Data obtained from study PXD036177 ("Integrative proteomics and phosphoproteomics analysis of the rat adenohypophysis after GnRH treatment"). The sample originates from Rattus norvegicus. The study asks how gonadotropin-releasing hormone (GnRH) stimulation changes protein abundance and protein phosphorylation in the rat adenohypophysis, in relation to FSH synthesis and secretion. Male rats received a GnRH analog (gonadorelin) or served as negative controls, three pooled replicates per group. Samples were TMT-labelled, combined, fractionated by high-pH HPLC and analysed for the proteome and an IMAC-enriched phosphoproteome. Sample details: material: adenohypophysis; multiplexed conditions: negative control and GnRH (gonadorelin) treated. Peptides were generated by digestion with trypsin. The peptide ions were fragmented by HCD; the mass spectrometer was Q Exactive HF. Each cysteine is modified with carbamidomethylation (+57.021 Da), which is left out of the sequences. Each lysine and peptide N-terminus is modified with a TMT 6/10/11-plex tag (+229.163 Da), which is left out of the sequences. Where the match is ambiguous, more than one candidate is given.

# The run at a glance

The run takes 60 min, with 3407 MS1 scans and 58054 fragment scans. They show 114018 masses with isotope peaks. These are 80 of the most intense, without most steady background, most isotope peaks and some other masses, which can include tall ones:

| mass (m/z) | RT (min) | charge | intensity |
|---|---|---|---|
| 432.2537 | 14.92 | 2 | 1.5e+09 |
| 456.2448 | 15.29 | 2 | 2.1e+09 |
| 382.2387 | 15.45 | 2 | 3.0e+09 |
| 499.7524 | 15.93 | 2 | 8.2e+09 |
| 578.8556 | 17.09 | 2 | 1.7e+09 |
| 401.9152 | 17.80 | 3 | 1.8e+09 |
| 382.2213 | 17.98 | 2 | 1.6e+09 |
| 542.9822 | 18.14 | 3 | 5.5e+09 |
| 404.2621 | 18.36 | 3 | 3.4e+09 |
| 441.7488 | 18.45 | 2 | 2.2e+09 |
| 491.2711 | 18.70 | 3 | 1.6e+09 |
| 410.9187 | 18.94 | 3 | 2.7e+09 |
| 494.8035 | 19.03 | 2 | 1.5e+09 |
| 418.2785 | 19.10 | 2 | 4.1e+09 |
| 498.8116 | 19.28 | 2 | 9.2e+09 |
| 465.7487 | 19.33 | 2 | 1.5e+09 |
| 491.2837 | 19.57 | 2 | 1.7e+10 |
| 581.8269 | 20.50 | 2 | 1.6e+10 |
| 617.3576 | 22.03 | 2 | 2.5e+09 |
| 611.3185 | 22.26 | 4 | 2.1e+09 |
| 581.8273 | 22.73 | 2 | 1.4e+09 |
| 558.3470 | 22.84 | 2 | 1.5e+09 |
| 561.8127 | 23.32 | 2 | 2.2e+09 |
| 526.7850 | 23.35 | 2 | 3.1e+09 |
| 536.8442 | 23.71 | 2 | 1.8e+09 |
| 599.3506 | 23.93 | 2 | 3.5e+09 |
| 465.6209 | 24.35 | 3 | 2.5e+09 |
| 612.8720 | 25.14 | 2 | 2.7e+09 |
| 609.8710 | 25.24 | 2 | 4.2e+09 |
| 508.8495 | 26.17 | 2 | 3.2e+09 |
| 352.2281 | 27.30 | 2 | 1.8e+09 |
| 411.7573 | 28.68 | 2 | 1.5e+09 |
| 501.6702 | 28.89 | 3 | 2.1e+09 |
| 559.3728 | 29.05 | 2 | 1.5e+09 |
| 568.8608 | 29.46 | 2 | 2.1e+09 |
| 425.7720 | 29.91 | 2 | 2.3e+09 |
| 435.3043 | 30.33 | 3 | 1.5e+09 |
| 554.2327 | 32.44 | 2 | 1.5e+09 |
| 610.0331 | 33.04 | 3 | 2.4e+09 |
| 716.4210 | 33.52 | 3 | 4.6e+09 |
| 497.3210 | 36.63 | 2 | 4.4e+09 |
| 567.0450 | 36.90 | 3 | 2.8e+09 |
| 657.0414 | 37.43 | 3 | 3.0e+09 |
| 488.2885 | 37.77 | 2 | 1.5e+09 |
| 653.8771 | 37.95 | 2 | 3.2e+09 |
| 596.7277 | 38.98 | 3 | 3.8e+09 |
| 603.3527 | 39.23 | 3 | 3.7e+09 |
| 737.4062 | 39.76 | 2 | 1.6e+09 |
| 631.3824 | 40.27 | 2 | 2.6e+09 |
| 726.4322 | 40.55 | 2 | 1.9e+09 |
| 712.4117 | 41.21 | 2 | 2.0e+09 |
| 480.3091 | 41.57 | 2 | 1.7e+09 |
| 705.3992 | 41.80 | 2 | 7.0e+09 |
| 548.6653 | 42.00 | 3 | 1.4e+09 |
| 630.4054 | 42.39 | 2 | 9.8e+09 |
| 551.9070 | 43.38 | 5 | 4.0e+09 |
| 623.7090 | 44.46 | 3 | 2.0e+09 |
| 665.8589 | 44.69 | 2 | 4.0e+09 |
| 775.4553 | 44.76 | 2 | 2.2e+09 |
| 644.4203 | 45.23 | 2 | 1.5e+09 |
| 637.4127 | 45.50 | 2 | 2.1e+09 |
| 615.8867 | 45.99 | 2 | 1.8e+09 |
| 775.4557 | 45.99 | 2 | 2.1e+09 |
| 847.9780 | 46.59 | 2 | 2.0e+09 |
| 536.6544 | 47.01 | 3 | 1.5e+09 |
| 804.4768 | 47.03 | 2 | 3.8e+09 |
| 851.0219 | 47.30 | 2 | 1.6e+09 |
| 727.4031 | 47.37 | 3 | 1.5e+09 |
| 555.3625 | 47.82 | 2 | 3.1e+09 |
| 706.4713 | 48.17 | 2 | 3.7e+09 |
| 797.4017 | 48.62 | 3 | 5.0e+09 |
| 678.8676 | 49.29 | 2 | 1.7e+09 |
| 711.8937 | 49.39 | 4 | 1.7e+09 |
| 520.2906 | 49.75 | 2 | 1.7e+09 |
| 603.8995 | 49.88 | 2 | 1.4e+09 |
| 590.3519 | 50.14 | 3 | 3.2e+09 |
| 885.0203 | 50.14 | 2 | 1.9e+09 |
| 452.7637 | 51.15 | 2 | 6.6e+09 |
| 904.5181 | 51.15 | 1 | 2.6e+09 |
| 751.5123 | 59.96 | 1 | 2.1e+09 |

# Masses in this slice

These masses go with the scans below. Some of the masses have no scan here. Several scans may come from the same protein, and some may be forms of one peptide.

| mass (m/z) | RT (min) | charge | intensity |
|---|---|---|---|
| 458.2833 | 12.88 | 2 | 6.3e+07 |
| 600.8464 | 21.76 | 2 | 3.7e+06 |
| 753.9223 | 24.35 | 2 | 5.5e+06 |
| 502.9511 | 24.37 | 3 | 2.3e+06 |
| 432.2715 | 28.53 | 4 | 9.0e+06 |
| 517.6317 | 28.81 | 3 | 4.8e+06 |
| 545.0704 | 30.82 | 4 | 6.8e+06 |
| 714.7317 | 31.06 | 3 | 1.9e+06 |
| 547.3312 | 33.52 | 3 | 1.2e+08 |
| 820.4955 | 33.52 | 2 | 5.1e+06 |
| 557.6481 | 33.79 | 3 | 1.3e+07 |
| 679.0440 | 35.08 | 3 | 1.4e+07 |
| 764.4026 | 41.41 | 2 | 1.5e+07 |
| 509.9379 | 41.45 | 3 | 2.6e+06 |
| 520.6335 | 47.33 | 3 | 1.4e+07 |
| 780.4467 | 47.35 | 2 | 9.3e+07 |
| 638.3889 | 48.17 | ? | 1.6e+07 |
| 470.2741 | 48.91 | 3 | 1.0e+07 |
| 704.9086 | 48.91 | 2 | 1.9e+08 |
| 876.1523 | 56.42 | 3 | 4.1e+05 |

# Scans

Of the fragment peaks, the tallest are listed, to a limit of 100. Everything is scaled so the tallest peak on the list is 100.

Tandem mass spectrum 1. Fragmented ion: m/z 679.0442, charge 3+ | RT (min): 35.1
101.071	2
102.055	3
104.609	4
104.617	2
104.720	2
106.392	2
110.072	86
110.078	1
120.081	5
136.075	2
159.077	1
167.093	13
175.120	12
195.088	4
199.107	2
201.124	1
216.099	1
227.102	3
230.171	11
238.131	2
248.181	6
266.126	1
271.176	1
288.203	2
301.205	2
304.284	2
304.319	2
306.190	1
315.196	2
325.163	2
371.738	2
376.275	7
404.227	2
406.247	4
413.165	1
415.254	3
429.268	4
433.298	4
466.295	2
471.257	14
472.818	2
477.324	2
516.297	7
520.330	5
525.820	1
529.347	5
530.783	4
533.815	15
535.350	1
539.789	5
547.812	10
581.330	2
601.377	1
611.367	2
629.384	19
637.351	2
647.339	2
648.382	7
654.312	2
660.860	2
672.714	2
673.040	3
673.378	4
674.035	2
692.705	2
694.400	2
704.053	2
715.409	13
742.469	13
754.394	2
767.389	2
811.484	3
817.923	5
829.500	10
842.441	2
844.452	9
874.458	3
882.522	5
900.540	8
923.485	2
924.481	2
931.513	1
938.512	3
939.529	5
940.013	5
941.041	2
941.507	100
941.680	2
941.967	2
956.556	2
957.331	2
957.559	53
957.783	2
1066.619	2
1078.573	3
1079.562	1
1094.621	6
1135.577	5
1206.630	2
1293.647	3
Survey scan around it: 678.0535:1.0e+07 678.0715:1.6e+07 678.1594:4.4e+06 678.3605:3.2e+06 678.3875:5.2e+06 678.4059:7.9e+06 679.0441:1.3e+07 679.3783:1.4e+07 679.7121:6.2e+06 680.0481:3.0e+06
Call: AQSLLSAGHPEGEQIIR, 99%
Source protein: Spectrin beta chain (Sptb, A0A8I6AWM3)
Marked peaks: y1+ at 175.120; y2+ at 288.203; y4+ at 529.347; y6+ at 715.409; y7+ at 844.452; y8+ at 941.507; y8++ at 471.257; y9+ at 1078.573; y9++ at 539.789; y10+ at 1135.577; y11+ at 1206.630; y12+ at 1293.647; y12++ at 647.339; b1+ at 301.205; b2+ at 429.268; b3+ at 516.297; b4+ at 629.384; b5+ at 742.469; b6+ at 829.500; b7+ at 900.540; b8+ at 957.559; b9+ at 1094.621; b9++ at 547.812; b11++ at 660.860; b14++ at 817.923; b15++ at 874.458; y2-NH3+ at 271.176; y8-H2O+ at 923.485; y8-NH3+ at 924.481; y9-H2O++ at 530.783; b4-H2O+ at 611.367; b6-H2O+ at 811.484; b7-H2O+ at 882.522; a9+ at 1066.619; precursor-H2O+++ at 673.040; precursor-NH3+++ at 673.378; internal SA at 159.077; internal GH-CO at 167.093; internal GH at 195.088; internal PE-CO at 199.107; internal SL at 201.124; internal QS at 216.099; internal PE at 227.102; internal AGH at 266.126; internal PEGE at 413.165; internal PEGEQI at 654.312; immonium Q at 101.071; immonium E at 102.055; immonium H at 110.072; intact tag at 230.171

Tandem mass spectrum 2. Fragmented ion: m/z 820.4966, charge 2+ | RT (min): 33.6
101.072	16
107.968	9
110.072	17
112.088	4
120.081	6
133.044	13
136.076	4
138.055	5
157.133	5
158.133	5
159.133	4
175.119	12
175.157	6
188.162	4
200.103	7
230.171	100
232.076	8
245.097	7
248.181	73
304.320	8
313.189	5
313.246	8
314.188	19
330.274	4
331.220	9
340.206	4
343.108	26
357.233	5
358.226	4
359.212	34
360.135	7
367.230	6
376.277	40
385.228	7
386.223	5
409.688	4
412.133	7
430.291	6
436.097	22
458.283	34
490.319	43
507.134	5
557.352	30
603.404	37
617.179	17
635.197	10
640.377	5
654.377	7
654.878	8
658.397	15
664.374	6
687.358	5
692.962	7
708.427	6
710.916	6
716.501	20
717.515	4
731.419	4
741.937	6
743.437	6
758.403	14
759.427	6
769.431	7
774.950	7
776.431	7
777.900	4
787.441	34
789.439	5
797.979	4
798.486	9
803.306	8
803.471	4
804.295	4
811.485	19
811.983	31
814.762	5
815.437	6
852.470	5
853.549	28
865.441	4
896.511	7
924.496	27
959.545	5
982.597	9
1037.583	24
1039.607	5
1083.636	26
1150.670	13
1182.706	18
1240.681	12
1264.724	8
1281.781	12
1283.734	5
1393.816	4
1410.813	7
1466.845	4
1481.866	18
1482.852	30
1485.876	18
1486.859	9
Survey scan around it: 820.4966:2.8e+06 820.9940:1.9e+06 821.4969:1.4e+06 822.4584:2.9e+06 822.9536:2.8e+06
Call: EVVTEHLINK, 99%
Source protein: Cullin-3 (Cul3, B5DF89)
Marked peaks: y1+ at 376.277; y2+ at 490.319; y3+ at 603.404; y5+ at 853.549; y6+ at 982.597; y7+ at 1083.636; y8+ at 1182.706; y9+ at 1281.781; b1+ at 359.212; b2+ at 458.283; b3+ at 557.352; b4+ at 658.397; b5+ at 787.441; b6+ at 924.496; b7+ at 1037.583; b8+ at 1150.670; b9+ at 1264.724; b5-H2O+ at 769.431; a1+ at 331.220; a2+ at 430.291; a6+ at 896.511; precursor-H2O++ at 811.485; precursor-NH3++ at 811.983; immonium H at 110.072; intact tag at 230.171

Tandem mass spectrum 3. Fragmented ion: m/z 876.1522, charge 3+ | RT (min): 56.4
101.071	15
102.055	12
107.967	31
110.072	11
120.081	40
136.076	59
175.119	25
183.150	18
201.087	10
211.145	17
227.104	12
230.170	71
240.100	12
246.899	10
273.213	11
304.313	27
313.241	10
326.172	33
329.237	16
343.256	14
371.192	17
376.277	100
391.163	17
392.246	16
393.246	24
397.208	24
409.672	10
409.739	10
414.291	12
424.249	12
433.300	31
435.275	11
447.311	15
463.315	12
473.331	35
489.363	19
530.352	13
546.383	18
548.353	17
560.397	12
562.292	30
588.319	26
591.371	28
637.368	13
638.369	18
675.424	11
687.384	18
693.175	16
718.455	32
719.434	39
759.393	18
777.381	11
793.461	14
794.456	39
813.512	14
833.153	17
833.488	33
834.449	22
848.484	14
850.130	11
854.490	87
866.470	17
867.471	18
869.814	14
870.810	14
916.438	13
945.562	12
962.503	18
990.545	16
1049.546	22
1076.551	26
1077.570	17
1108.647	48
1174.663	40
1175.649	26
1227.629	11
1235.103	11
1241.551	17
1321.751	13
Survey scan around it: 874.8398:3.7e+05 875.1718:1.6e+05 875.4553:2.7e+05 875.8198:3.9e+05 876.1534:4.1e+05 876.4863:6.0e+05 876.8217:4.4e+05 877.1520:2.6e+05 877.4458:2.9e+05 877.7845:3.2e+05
Call: VYVQQN(+0.98)NVENVYNLGLIIFR picked at isotope +1, 65%; else VYVQQ(+0.98)NNVENVYNLGLIIFR picked at isotope +1, 15%; else VYVQQNN(+0.98)VENVYNLGLIIFR picked at isotope +1, 5%
Source protein: Cullin-3 (Cul3, B5DF89)
Marked peaks, assuming the first: y1+ at 175.119; y3+ at 435.275; y4+ at 548.353; y6+ at 718.455; y9+ at 1108.647; y11+ at 1321.751; b1+ at 329.237; b3+ at 591.371; b4+ at 719.434; b6+ at 962.503; b7+ at 1076.551; precursor-H2O+++ at 869.814; immonium Q at 101.071; immonium E at 102.055; immonium F at 120.081; immonium Y at 136.076; intact tag at 230.170

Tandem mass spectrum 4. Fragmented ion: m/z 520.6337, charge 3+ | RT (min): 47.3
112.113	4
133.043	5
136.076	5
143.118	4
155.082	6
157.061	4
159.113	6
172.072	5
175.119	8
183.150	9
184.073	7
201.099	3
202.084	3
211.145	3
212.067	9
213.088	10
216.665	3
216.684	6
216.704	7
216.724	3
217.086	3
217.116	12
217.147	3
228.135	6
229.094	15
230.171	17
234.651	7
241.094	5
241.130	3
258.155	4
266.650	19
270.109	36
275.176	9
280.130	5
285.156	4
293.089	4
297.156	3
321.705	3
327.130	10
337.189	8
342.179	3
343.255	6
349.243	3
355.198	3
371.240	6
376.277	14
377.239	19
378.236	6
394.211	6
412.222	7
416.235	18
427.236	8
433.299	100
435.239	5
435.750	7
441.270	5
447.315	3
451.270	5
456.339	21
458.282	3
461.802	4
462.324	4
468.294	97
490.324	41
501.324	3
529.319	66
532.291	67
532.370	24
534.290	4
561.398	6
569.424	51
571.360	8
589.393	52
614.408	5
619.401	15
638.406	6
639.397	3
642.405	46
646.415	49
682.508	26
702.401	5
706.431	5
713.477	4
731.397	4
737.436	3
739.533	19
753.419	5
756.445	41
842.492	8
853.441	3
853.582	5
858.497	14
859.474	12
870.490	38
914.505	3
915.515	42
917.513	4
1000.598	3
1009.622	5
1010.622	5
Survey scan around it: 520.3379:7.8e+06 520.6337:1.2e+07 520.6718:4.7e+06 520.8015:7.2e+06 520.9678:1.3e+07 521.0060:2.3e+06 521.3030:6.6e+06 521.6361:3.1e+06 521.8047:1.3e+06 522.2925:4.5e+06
Call: FLVGPDGIPIM(+15.99)R, 99%
Source protein: Glutathione peroxidase 3 (Gpx3, P23764)
Marked peaks: y1+ at 175.119; y3+ at 435.239; y4+ at 532.291; y4++ at 266.650; y6+ at 702.401; b1+ at 377.239; b2+ at 490.324; b3+ at 589.393; b4+ at 646.415; b6+ at 858.497; b7+ at 915.515; y2-CH4SO+ at 258.155; y3-CH4SO+ at 371.240; y4-CH4SO+ at 468.294; y4-CH4SO++ at 234.651; a1+ at 349.243; a2+ at 462.324; a3+ at 561.398; internal GPD at 270.109; internal GPDG at 327.130; intact tag at 230.171

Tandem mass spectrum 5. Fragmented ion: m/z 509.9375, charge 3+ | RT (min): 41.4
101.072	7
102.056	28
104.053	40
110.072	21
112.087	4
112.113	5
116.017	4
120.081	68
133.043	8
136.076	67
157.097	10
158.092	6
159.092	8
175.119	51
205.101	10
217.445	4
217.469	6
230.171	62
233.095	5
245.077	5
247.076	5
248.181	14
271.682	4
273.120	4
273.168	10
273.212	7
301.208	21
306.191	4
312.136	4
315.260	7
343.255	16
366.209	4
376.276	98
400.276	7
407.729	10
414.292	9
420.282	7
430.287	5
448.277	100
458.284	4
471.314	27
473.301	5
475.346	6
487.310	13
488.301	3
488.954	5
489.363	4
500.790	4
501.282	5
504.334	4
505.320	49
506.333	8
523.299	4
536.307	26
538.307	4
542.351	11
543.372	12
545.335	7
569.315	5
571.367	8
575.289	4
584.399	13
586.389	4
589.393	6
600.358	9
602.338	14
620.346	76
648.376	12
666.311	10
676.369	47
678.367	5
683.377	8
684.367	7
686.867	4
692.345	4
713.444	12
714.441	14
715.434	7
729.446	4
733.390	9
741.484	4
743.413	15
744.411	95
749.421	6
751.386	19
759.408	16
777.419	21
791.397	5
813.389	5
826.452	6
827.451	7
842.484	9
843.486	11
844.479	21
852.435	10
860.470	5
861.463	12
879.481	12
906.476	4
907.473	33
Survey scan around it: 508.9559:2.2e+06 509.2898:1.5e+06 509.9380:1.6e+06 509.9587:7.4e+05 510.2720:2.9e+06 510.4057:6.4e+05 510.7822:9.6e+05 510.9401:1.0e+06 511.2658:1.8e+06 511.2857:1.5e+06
Call: AFPMTMDEK, 99%
Source protein: Cullin-3 (Cul3, B5DF89)
Marked peaks: y1+ at 376.276; y2+ at 505.320; y3+ at 620.346; y4+ at 751.386; y5+ at 852.435; b1+ at 301.208; b2+ at 448.277; b3+ at 545.335; b4+ at 676.369; b5+ at 777.419; y2-H2O+ at 487.310; y3-H2O+ at 602.338; b5-H2O+ at 759.408; a1+ at 273.212; a2+ at 420.282; a4+ at 648.376; a5+ at 749.421; immonium E at 102.056; immonium M at 104.053; immonium F at 120.081; intact tag at 230.171
Looks chimeric with: AVAIEEFCK (3+, m/z 508.96): b2+ at 400.276; b3+ at 471.314; y2+ at 536.307; b4+ at 584.399; y3+ at 683.377; b5+ at 713.444; b6+ at 842.484

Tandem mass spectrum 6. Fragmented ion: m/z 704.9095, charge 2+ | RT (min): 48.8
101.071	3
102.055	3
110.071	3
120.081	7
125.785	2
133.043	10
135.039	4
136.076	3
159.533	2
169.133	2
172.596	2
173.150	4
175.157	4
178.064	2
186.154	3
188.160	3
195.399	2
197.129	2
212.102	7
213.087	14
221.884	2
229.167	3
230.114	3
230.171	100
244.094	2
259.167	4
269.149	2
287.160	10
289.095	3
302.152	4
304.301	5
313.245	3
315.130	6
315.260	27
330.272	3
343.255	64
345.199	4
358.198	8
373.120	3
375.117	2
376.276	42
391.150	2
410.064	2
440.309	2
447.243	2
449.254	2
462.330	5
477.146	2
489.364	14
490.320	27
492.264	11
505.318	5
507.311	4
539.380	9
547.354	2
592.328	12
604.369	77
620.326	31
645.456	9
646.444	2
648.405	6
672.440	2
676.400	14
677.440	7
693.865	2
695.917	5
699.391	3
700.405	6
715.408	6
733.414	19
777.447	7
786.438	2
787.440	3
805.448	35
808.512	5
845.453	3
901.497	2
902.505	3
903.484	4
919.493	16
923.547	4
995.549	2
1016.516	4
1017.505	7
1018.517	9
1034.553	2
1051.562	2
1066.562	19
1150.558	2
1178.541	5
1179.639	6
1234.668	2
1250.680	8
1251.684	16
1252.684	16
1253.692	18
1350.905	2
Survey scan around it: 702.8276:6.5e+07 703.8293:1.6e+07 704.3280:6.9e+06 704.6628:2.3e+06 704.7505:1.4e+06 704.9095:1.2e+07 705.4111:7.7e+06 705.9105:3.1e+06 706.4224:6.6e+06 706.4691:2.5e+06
Call: LFWEPMK, 99%
Source protein: Glutathione peroxidase 3 (Gpx3, P23764)
Marked peaks: y1+ at 376.276; y3+ at 604.369; y4+ at 733.414; y5+ at 919.493; y6+ at 1066.562; b1+ at 343.255; b2+ at 490.320; b3+ at 676.400; b4+ at 805.448; b5+ at 902.505; y4-H2O+ at 715.408; b4-H2O+ at 787.440; a1+ at 315.260; a2+ at 462.330; a3+ at 648.405; a4+ at 777.447; immonium E at 102.055; immonium F at 120.081; intact tag at 230.171

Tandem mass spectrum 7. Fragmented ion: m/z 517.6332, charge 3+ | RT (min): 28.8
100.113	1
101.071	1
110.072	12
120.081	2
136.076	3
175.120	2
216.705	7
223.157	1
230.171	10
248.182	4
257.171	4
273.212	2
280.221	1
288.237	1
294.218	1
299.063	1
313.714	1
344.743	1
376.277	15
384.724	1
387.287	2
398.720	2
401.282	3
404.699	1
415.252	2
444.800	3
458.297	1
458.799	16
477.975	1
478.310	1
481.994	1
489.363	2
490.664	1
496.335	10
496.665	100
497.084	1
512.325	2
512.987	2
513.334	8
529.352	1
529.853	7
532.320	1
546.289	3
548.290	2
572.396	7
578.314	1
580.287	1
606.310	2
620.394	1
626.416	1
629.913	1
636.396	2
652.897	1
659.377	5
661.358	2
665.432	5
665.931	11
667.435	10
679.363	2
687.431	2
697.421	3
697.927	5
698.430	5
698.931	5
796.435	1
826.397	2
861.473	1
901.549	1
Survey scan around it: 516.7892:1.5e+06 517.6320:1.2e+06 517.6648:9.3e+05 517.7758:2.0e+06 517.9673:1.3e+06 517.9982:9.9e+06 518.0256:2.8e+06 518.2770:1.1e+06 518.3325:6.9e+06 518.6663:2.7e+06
Call: NAYTM(+15.99)VLHK, 99%
Source protein: Cullin-3 (Cul3, B5DF89)
Marked peaks: y1+ at 376.277; y2+ at 513.334; y2++ at 257.171; y3+ at 626.416; y3++ at 313.714; b2+ at 415.252; b3+ at 578.314; b4+ at 679.363; b5+ at 826.397; b4-H2O+ at 661.358; b6-CH4SO+ at 861.473; immonium H at 110.072; immonium Y at 136.076; intact tag at 230.171

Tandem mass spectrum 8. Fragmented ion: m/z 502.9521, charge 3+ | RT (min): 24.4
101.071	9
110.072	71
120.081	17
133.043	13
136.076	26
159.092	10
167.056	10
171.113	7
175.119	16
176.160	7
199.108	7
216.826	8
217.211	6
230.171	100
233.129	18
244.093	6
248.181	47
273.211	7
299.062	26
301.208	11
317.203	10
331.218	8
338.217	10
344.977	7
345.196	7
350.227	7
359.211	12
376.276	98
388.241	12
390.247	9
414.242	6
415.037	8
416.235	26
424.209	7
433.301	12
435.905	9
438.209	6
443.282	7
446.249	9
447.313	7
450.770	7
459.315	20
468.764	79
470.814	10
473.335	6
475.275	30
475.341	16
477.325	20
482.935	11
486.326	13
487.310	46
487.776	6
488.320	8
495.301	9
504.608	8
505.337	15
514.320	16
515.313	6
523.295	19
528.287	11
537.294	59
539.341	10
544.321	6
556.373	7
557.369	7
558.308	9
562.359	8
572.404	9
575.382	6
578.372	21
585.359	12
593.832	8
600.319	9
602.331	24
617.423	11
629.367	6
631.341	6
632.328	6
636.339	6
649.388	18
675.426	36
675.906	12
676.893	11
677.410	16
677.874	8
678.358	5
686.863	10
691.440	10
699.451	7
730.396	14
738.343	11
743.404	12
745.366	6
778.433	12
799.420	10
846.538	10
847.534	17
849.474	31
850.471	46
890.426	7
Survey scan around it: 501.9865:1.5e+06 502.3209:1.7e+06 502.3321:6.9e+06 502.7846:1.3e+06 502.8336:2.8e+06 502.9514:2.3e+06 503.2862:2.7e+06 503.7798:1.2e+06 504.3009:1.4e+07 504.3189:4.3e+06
Call: TGVDQCIQK, 99%
Source protein: Mediator of RNA polymerase II transcription subunit 28 (Med28, P68943)
Marked peaks: y1+ at 376.276; y3+ at 617.423; b1+ at 331.218; b2+ at 388.241; b3+ at 487.310; b4+ at 602.331; b5+ at 730.396; b6+ at 890.426; y2-H2O+ at 486.326; a3+ at 459.315; immonium Q at 101.071; immonium C(cam) at 133.043; intact tag at 230.171

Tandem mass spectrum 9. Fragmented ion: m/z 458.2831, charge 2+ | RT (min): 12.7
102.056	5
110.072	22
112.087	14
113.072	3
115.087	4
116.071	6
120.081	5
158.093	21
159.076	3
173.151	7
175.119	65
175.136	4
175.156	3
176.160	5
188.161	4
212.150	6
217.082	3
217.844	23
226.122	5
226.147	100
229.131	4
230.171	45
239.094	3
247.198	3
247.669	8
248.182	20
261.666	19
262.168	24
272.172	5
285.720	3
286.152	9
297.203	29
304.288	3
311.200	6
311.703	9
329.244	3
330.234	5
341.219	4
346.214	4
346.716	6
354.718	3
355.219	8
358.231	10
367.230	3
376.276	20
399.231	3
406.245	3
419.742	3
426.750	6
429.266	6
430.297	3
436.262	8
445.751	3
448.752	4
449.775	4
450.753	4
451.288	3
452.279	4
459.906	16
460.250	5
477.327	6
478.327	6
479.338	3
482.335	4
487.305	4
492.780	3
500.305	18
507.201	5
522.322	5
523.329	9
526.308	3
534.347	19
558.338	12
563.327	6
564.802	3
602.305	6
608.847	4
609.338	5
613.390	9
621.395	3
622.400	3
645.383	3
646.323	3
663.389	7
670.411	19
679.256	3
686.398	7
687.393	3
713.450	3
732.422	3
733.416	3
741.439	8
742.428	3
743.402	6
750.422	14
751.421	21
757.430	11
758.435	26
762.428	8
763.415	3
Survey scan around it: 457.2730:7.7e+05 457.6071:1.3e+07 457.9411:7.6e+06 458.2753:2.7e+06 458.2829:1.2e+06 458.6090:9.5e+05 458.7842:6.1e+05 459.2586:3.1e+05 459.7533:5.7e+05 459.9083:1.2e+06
Call: QAALGAR, 80%
Source protein: Glutathione peroxidase 3 (Gpx3, P23764), if the peptide is right
Marked peaks: y1+ at 175.119; y5+ at 487.305; y6+ at 558.338; b1+ at 358.231; b2+ at 429.266; b3+ at 500.305; b4+ at 613.390; b5+ at 670.411; b6+ at 741.439; y1-NH3+ at 158.093; y2-NH3+ at 229.131; y3-NH3+ at 286.152; y4-NH3+ at 399.231; a1+ at 330.234; a6+ at 713.450; precursor-NH3++ at 449.775; immonium R-NH3 at 112.087; intact tag at 230.171

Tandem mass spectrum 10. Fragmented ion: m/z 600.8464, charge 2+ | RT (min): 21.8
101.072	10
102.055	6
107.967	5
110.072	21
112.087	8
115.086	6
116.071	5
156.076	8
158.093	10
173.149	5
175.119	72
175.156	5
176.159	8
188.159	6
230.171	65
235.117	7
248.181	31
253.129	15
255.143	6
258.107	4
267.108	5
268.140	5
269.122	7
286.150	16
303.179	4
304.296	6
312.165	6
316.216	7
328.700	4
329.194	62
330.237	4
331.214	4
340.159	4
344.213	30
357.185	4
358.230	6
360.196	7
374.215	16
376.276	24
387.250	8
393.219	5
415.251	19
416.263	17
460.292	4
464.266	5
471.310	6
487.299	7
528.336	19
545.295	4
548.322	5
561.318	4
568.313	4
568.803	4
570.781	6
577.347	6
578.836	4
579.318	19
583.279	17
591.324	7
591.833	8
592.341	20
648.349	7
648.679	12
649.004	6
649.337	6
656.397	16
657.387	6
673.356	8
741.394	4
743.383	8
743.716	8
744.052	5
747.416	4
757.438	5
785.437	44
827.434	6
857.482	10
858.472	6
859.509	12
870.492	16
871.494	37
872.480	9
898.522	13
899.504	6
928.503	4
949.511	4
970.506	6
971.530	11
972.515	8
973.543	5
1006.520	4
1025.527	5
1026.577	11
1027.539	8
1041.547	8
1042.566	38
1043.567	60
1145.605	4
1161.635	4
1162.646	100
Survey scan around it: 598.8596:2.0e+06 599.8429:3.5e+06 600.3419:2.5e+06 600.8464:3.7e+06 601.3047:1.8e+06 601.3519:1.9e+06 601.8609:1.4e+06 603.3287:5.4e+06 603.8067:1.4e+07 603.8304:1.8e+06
Call: NAIQEIQR, 90%
Source protein: Cullin-3 (Cul3, B5DF89)
Marked peaks: y1+ at 175.119; y2+ at 303.179; y3+ at 416.263; y5+ at 673.356; y7+ at 857.482; b1+ at 344.213; b2+ at 415.251; b3+ at 528.336; b4+ at 656.397; b5+ at 785.437; b6+ at 898.522; b7+ at 1026.577; y1-NH3+ at 158.093; y2-NH3+ at 286.150; a1+ at 316.216; a2+ at 387.250; a5+ at 757.438; precursor-NH3++ at 592.341; immonium Q at 101.072; immonium E at 102.055; immonium R-NH3 at 112.087; intact tag at 230.171

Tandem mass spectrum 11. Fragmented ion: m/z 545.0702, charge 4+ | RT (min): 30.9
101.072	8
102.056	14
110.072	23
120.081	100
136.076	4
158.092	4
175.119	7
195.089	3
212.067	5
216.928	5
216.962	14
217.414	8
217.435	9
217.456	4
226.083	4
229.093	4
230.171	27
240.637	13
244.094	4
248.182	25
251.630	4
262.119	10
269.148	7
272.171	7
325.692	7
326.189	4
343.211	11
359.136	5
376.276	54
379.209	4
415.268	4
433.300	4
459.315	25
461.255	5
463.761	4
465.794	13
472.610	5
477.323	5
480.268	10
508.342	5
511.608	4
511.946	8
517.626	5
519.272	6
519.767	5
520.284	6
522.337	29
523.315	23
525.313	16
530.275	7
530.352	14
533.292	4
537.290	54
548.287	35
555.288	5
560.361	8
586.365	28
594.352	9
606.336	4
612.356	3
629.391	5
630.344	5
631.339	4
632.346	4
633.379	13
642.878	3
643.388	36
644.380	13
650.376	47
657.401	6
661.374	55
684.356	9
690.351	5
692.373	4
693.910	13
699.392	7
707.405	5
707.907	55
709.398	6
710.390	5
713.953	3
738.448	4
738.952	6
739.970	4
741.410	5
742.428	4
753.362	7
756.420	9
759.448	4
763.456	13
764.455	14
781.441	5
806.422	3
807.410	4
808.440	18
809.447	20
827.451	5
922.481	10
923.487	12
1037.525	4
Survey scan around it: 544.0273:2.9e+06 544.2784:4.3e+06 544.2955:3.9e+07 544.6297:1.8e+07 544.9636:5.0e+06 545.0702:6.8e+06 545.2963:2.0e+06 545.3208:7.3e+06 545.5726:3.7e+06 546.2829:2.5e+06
Call: KNQTLQNEILGHAPR, 99%
Source protein: Spectrin beta chain (Sptb, A0A8I6AWM3)
Marked peaks: y1+ at 175.119; y2+ at 272.171; y3+ at 343.211; y4+ at 480.268; y4++ at 240.637; y5+ at 537.290; y5++ at 269.148; y6+ at 650.376; y6++ at 325.692; y7+ at 763.456; b3++ at 415.268; b4++ at 465.794; b5++ at 522.337; b6++ at 586.365; b7++ at 643.388; b8++ at 707.907; b9++ at 764.455; b12+++ at 612.356; y1-NH3+ at 158.092; b8-NH3++ at 699.392; internal LGHA at 379.209; immonium Q at 101.072; immonium E at 102.056; immonium H at 110.072; intact tag at 230.171
Looks chimeric with: SSGSLFNNAM(+15.99)K (3+, m/z 543.96): y1+ at 376.276; b3+ at 461.255; y2+ at 523.315; b4+ at 548.287; y3+ at 594.352; b5+ at 661.374; b6+ at 808.440; b7+ at 922.481

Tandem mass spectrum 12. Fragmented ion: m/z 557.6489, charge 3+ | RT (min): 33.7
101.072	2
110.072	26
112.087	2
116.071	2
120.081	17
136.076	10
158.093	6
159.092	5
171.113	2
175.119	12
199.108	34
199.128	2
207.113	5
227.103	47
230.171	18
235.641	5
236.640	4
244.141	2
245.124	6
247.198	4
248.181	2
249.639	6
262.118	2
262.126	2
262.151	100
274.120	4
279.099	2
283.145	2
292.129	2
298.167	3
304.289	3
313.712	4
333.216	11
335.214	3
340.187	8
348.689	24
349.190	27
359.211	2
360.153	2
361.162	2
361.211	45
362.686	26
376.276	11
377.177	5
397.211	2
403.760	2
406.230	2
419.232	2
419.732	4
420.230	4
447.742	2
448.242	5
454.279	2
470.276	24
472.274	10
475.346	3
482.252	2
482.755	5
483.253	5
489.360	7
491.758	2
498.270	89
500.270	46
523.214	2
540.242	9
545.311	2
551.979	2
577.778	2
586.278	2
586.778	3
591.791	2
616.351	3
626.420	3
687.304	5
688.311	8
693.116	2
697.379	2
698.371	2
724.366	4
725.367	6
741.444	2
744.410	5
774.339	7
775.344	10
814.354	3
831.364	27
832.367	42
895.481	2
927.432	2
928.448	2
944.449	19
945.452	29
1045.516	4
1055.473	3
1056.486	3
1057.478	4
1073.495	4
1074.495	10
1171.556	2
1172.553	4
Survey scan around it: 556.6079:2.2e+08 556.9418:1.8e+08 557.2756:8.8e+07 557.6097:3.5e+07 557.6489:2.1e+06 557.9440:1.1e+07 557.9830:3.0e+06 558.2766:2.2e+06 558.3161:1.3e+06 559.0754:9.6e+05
Call: EVSAQWDHLK, 90%
Source protein: Spectrin beta chain (Sptb, A0A8I6AWM3)
Marked peaks: y1+ at 376.276; y2+ at 489.360; y3+ at 626.420; y3++ at 313.712; y4+ at 741.444; b1+ at 359.211; b3+ at 545.311; b4+ at 616.351; b5+ at 744.410; b7+ at 1045.516; b8++ at 591.791; immonium Q at 101.072; immonium H at 110.072; immonium W at 159.092; intact tag at 230.171
Looks chimeric with: MHPELGSFYDSR (3+, m/z 556.61): y1+ at 175.119; y2+ at 262.151; y3+ at 377.177; b2+ at 498.270; y4+ at 540.242; b4+ at 724.366; y6+ at 774.339; y7+ at 831.364; y8+ at 944.449; y9+ at 1073.495

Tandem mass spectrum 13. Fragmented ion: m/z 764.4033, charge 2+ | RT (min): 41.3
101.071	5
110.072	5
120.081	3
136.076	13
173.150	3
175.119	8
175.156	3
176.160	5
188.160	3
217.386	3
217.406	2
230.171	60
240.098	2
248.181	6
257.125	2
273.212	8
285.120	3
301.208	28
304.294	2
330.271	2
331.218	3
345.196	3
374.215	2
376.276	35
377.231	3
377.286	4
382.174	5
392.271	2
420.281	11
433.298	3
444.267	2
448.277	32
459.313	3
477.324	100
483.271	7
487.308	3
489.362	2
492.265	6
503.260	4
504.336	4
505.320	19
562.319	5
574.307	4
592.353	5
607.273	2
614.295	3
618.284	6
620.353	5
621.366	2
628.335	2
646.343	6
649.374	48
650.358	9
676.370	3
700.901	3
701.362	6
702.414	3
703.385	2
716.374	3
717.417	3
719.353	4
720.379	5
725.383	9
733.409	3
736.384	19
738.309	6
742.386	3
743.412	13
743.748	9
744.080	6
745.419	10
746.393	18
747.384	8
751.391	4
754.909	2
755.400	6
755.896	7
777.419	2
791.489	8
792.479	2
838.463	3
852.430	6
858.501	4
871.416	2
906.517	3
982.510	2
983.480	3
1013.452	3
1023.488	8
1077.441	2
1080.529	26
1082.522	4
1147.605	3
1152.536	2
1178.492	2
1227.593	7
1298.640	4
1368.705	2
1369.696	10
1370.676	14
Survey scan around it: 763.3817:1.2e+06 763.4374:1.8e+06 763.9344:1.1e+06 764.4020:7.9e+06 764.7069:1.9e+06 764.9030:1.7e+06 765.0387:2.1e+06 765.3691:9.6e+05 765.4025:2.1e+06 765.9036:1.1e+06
Same neutral mass as scan 5, in a different charge state and at about the same time. Shared peaks include scan 5's b2+, b4+, b5+, y1+, y2+, y3+, y4+ and y5+.
Call: AFPMTMDEK, 99%
Source protein: Cullin-3 (Cul3, B5DF89)
Marked peaks: y1+ at 376.276; y2+ at 505.320; y3+ at 620.353; y4+ at 751.391; y5+ at 852.430; y6+ at 983.480; y7+ at 1080.529; y8+ at 1227.593; b1+ at 301.208; b2+ at 448.277; b4+ at 676.370; b5+ at 777.419; b7+ at 1023.488; b8+ at 1152.536; y2-H2O+ at 487.308; a1+ at 273.212; a2+ at 420.281; precursor-H2O++ at 755.400; precursor-NH3++ at 755.896; immonium F at 120.081; intact tag at 230.171

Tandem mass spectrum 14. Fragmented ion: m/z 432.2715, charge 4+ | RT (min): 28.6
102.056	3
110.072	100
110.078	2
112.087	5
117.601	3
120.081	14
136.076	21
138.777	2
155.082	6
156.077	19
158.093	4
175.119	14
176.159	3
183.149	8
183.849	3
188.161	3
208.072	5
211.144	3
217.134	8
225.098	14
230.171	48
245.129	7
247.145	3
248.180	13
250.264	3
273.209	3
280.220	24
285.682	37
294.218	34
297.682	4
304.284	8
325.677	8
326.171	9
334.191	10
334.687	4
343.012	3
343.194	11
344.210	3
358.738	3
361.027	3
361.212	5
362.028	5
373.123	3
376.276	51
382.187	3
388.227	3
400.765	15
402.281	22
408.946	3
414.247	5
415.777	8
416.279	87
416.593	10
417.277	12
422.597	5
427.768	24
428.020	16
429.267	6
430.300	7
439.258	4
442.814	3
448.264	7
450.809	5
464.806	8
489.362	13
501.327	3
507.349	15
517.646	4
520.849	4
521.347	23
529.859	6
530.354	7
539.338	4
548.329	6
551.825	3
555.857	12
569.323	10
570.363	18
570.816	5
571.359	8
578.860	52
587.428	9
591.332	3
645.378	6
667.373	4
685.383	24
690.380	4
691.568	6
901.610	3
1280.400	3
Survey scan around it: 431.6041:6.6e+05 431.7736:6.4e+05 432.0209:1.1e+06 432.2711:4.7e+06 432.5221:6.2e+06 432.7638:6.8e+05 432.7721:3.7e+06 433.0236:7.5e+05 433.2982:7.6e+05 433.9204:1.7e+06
Call: KPFPIN(+0.98)HGK, 98%
Source protein: Ubiquitin carboxyl-terminal hydrolase isozyme L3 (Uchl3, Q91Y78)
Marked peaks: y1+ at 376.276; y3++ at 285.682; y4+ at 685.383; y4++ at 343.194; y6++ at 448.264; b1+ at 587.428; b1++ at 294.218; b3++ at 416.279; b4++ at 464.806; b5++ at 521.347; b6++ at 578.860; y4-H2O+ at 667.373; precursor-H2O++++ at 427.768; internal PI-CO at 183.149; internal PI at 211.144; internal PF-CO at 217.134; internal PF at 245.129; internal PIN(+0.98) at 326.171; immonium H at 110.072; immonium F at 120.081; intact tag at 230.171; precursor-H2O++++ isotope at 428.020

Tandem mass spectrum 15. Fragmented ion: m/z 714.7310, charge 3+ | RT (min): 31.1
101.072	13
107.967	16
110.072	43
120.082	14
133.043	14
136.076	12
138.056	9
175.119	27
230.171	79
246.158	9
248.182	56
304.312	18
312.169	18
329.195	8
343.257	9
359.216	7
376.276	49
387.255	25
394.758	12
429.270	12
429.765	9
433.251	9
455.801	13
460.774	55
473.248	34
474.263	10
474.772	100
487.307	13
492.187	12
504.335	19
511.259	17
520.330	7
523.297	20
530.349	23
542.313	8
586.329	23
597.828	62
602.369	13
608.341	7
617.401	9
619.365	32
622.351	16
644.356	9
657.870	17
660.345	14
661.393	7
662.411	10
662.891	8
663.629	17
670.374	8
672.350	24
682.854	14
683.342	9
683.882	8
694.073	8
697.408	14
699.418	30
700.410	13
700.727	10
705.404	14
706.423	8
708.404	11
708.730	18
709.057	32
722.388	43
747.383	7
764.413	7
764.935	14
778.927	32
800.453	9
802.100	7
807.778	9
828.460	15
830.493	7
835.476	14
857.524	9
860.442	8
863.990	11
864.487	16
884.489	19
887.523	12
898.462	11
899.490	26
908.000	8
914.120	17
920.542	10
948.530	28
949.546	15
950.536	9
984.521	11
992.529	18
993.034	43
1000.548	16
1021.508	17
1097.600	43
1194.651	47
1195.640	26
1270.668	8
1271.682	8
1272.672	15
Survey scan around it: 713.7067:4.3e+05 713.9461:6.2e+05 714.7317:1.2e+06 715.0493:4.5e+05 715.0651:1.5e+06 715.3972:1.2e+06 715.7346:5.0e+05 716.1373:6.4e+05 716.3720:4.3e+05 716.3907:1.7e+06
Call: KNSCPPTAELLGSPGR, 99%
Source protein: Glutathione peroxidase 3 (Gpx3, P23764)
Marked peaks: y1+ at 175.119; y3+ at 329.195; y5+ at 473.248; y6+ at 586.329; y7+ at 699.418; y8+ at 828.460; y9+ at 899.490; y10+ at 1000.548; y11+ at 1097.600; y12+ at 1194.651; y12++ at 597.828; b3++ at 394.758; b4+ at 948.530; b4++ at 474.772; b5++ at 523.297; b7++ at 622.351; b8++ at 657.870; b9++ at 722.388; b10++ at 778.927; b11++ at 835.476; b12++ at 863.990; b15++ at 984.521; y3-NH3+ at 312.169; a4+ at 920.542; precursor-H2O+++ at 708.730; precursor-NH3+++ at 709.057; immonium C(cam) at 133.043; intact tag at 230.171; b12++ isotope at 864.487

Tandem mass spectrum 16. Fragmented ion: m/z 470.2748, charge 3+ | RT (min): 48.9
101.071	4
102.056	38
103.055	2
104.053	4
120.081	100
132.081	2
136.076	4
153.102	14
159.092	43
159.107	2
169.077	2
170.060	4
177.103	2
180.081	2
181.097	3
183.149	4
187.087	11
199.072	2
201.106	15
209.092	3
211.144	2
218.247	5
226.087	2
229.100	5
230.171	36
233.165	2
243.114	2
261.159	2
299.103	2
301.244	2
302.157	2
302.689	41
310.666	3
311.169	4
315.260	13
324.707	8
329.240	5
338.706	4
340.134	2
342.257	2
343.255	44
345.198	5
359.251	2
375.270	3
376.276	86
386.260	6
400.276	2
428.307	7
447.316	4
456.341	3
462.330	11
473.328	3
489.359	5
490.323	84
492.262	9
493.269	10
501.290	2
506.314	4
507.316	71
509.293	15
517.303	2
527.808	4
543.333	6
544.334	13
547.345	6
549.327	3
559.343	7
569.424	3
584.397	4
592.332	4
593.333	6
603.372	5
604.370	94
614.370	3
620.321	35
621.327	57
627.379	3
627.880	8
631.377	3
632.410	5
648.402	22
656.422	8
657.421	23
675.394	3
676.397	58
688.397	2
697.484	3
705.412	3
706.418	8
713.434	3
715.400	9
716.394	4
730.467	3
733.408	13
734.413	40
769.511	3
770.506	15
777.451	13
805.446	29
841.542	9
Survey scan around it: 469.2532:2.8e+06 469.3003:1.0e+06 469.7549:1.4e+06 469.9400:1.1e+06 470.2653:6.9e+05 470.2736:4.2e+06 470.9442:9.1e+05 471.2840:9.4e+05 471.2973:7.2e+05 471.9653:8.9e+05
The same neutral mass as scan 6, in a different charge state and at about the same time. Recurring here: scan 6's b1+, b2+, b3+, b4+, y1+, y3+ and y4+.
Call: LFWEPMK, 99%
Source protein: Glutathione peroxidase 3 (Gpx3, P23764)
Marked peaks: y1+ at 376.276; y2+ at 507.316; y3+ at 604.370; y3++ at 302.689; y4+ at 733.408; b1+ at 343.255; b2+ at 490.323; b3+ at 676.397; b4+ at 805.446; y1-NH3+ at 359.251; y4-H2O+ at 715.400; a1+ at 315.260; a2+ at 462.330; a3+ at 648.402; a4+ at 777.451; internal PM-CO at 201.106; internal PM at 229.100; immonium E at 102.056; immonium M at 104.053; immonium F at 120.081; immonium W at 159.092; intact tag at 230.171

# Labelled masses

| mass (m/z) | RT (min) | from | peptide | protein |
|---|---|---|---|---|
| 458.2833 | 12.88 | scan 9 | QAALGAR (uncertain) | Gpx3, if the peptide is right |
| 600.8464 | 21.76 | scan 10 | NAIQEIQR | Cul3 |
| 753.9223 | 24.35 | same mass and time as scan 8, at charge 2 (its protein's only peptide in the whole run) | TGVDQCIQK | Med28 (rests on one peptide) |
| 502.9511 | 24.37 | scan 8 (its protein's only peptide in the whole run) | TGVDQCIQK | Med28 (rests on one peptide) |
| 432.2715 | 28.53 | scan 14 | KPFPIN(+0.98)HGK | Uchl3 |
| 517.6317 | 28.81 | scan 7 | NAYTM(+15.99)VLHK | Cul3 |
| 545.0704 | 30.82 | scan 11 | KNQTLQNEILGHAPR | Sptb |
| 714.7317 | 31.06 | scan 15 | KNSCPPTAELLGSPGR | Gpx3 |
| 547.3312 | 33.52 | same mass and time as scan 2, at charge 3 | EVVTEHLINK | Cul3 |
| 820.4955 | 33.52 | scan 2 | EVVTEHLINK | Cul3 |
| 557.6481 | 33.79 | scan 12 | EVSAQWDHLK | Sptb |
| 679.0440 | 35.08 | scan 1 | AQSLLSAGHPEGEQIIR | Sptb |
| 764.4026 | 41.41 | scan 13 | AFPMTMDEK | Cul3 |
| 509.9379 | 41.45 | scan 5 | AFPMTMDEK | Cul3 |
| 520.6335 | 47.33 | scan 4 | FLVGPDGIPIM(+15.99)R | Gpx3 |
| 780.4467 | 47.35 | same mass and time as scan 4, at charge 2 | FLVGPDGIPIM(+15.99)R | Gpx3 |
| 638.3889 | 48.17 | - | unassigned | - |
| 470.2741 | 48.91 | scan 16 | LFWEPMK | Gpx3 |
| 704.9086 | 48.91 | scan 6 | LFWEPMK | Gpx3 |
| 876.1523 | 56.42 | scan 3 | VYVQQN(+0.98)NVENVYNLGLIIFR picked at isotope +1 (uncertain) | Cul3 |

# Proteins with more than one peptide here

- Scans 1, 11 and 12: 3 peptides of Spectrin beta chain (Sptb, A0A8I6AWM3). These scans cover residues 720-729, 1519-1533 and 1647-1663 of its 2329 residues.
- Scans 2, 3, 5, 7, 10 and 13: 5 peptides of Cullin-3 (Cul3, B5DF89). These scans cover residues 20-28, 39-46, 60-68, 79-88 and 129-148 of its 768 residues.
- Scans 4, 6, 15 and 16: 3 peptides of Glutathione peroxidase 3 (Gpx3, P23764). These scans cover residues 153-175 and 186-197 of its 226 residues. Scan 9 may belong here too.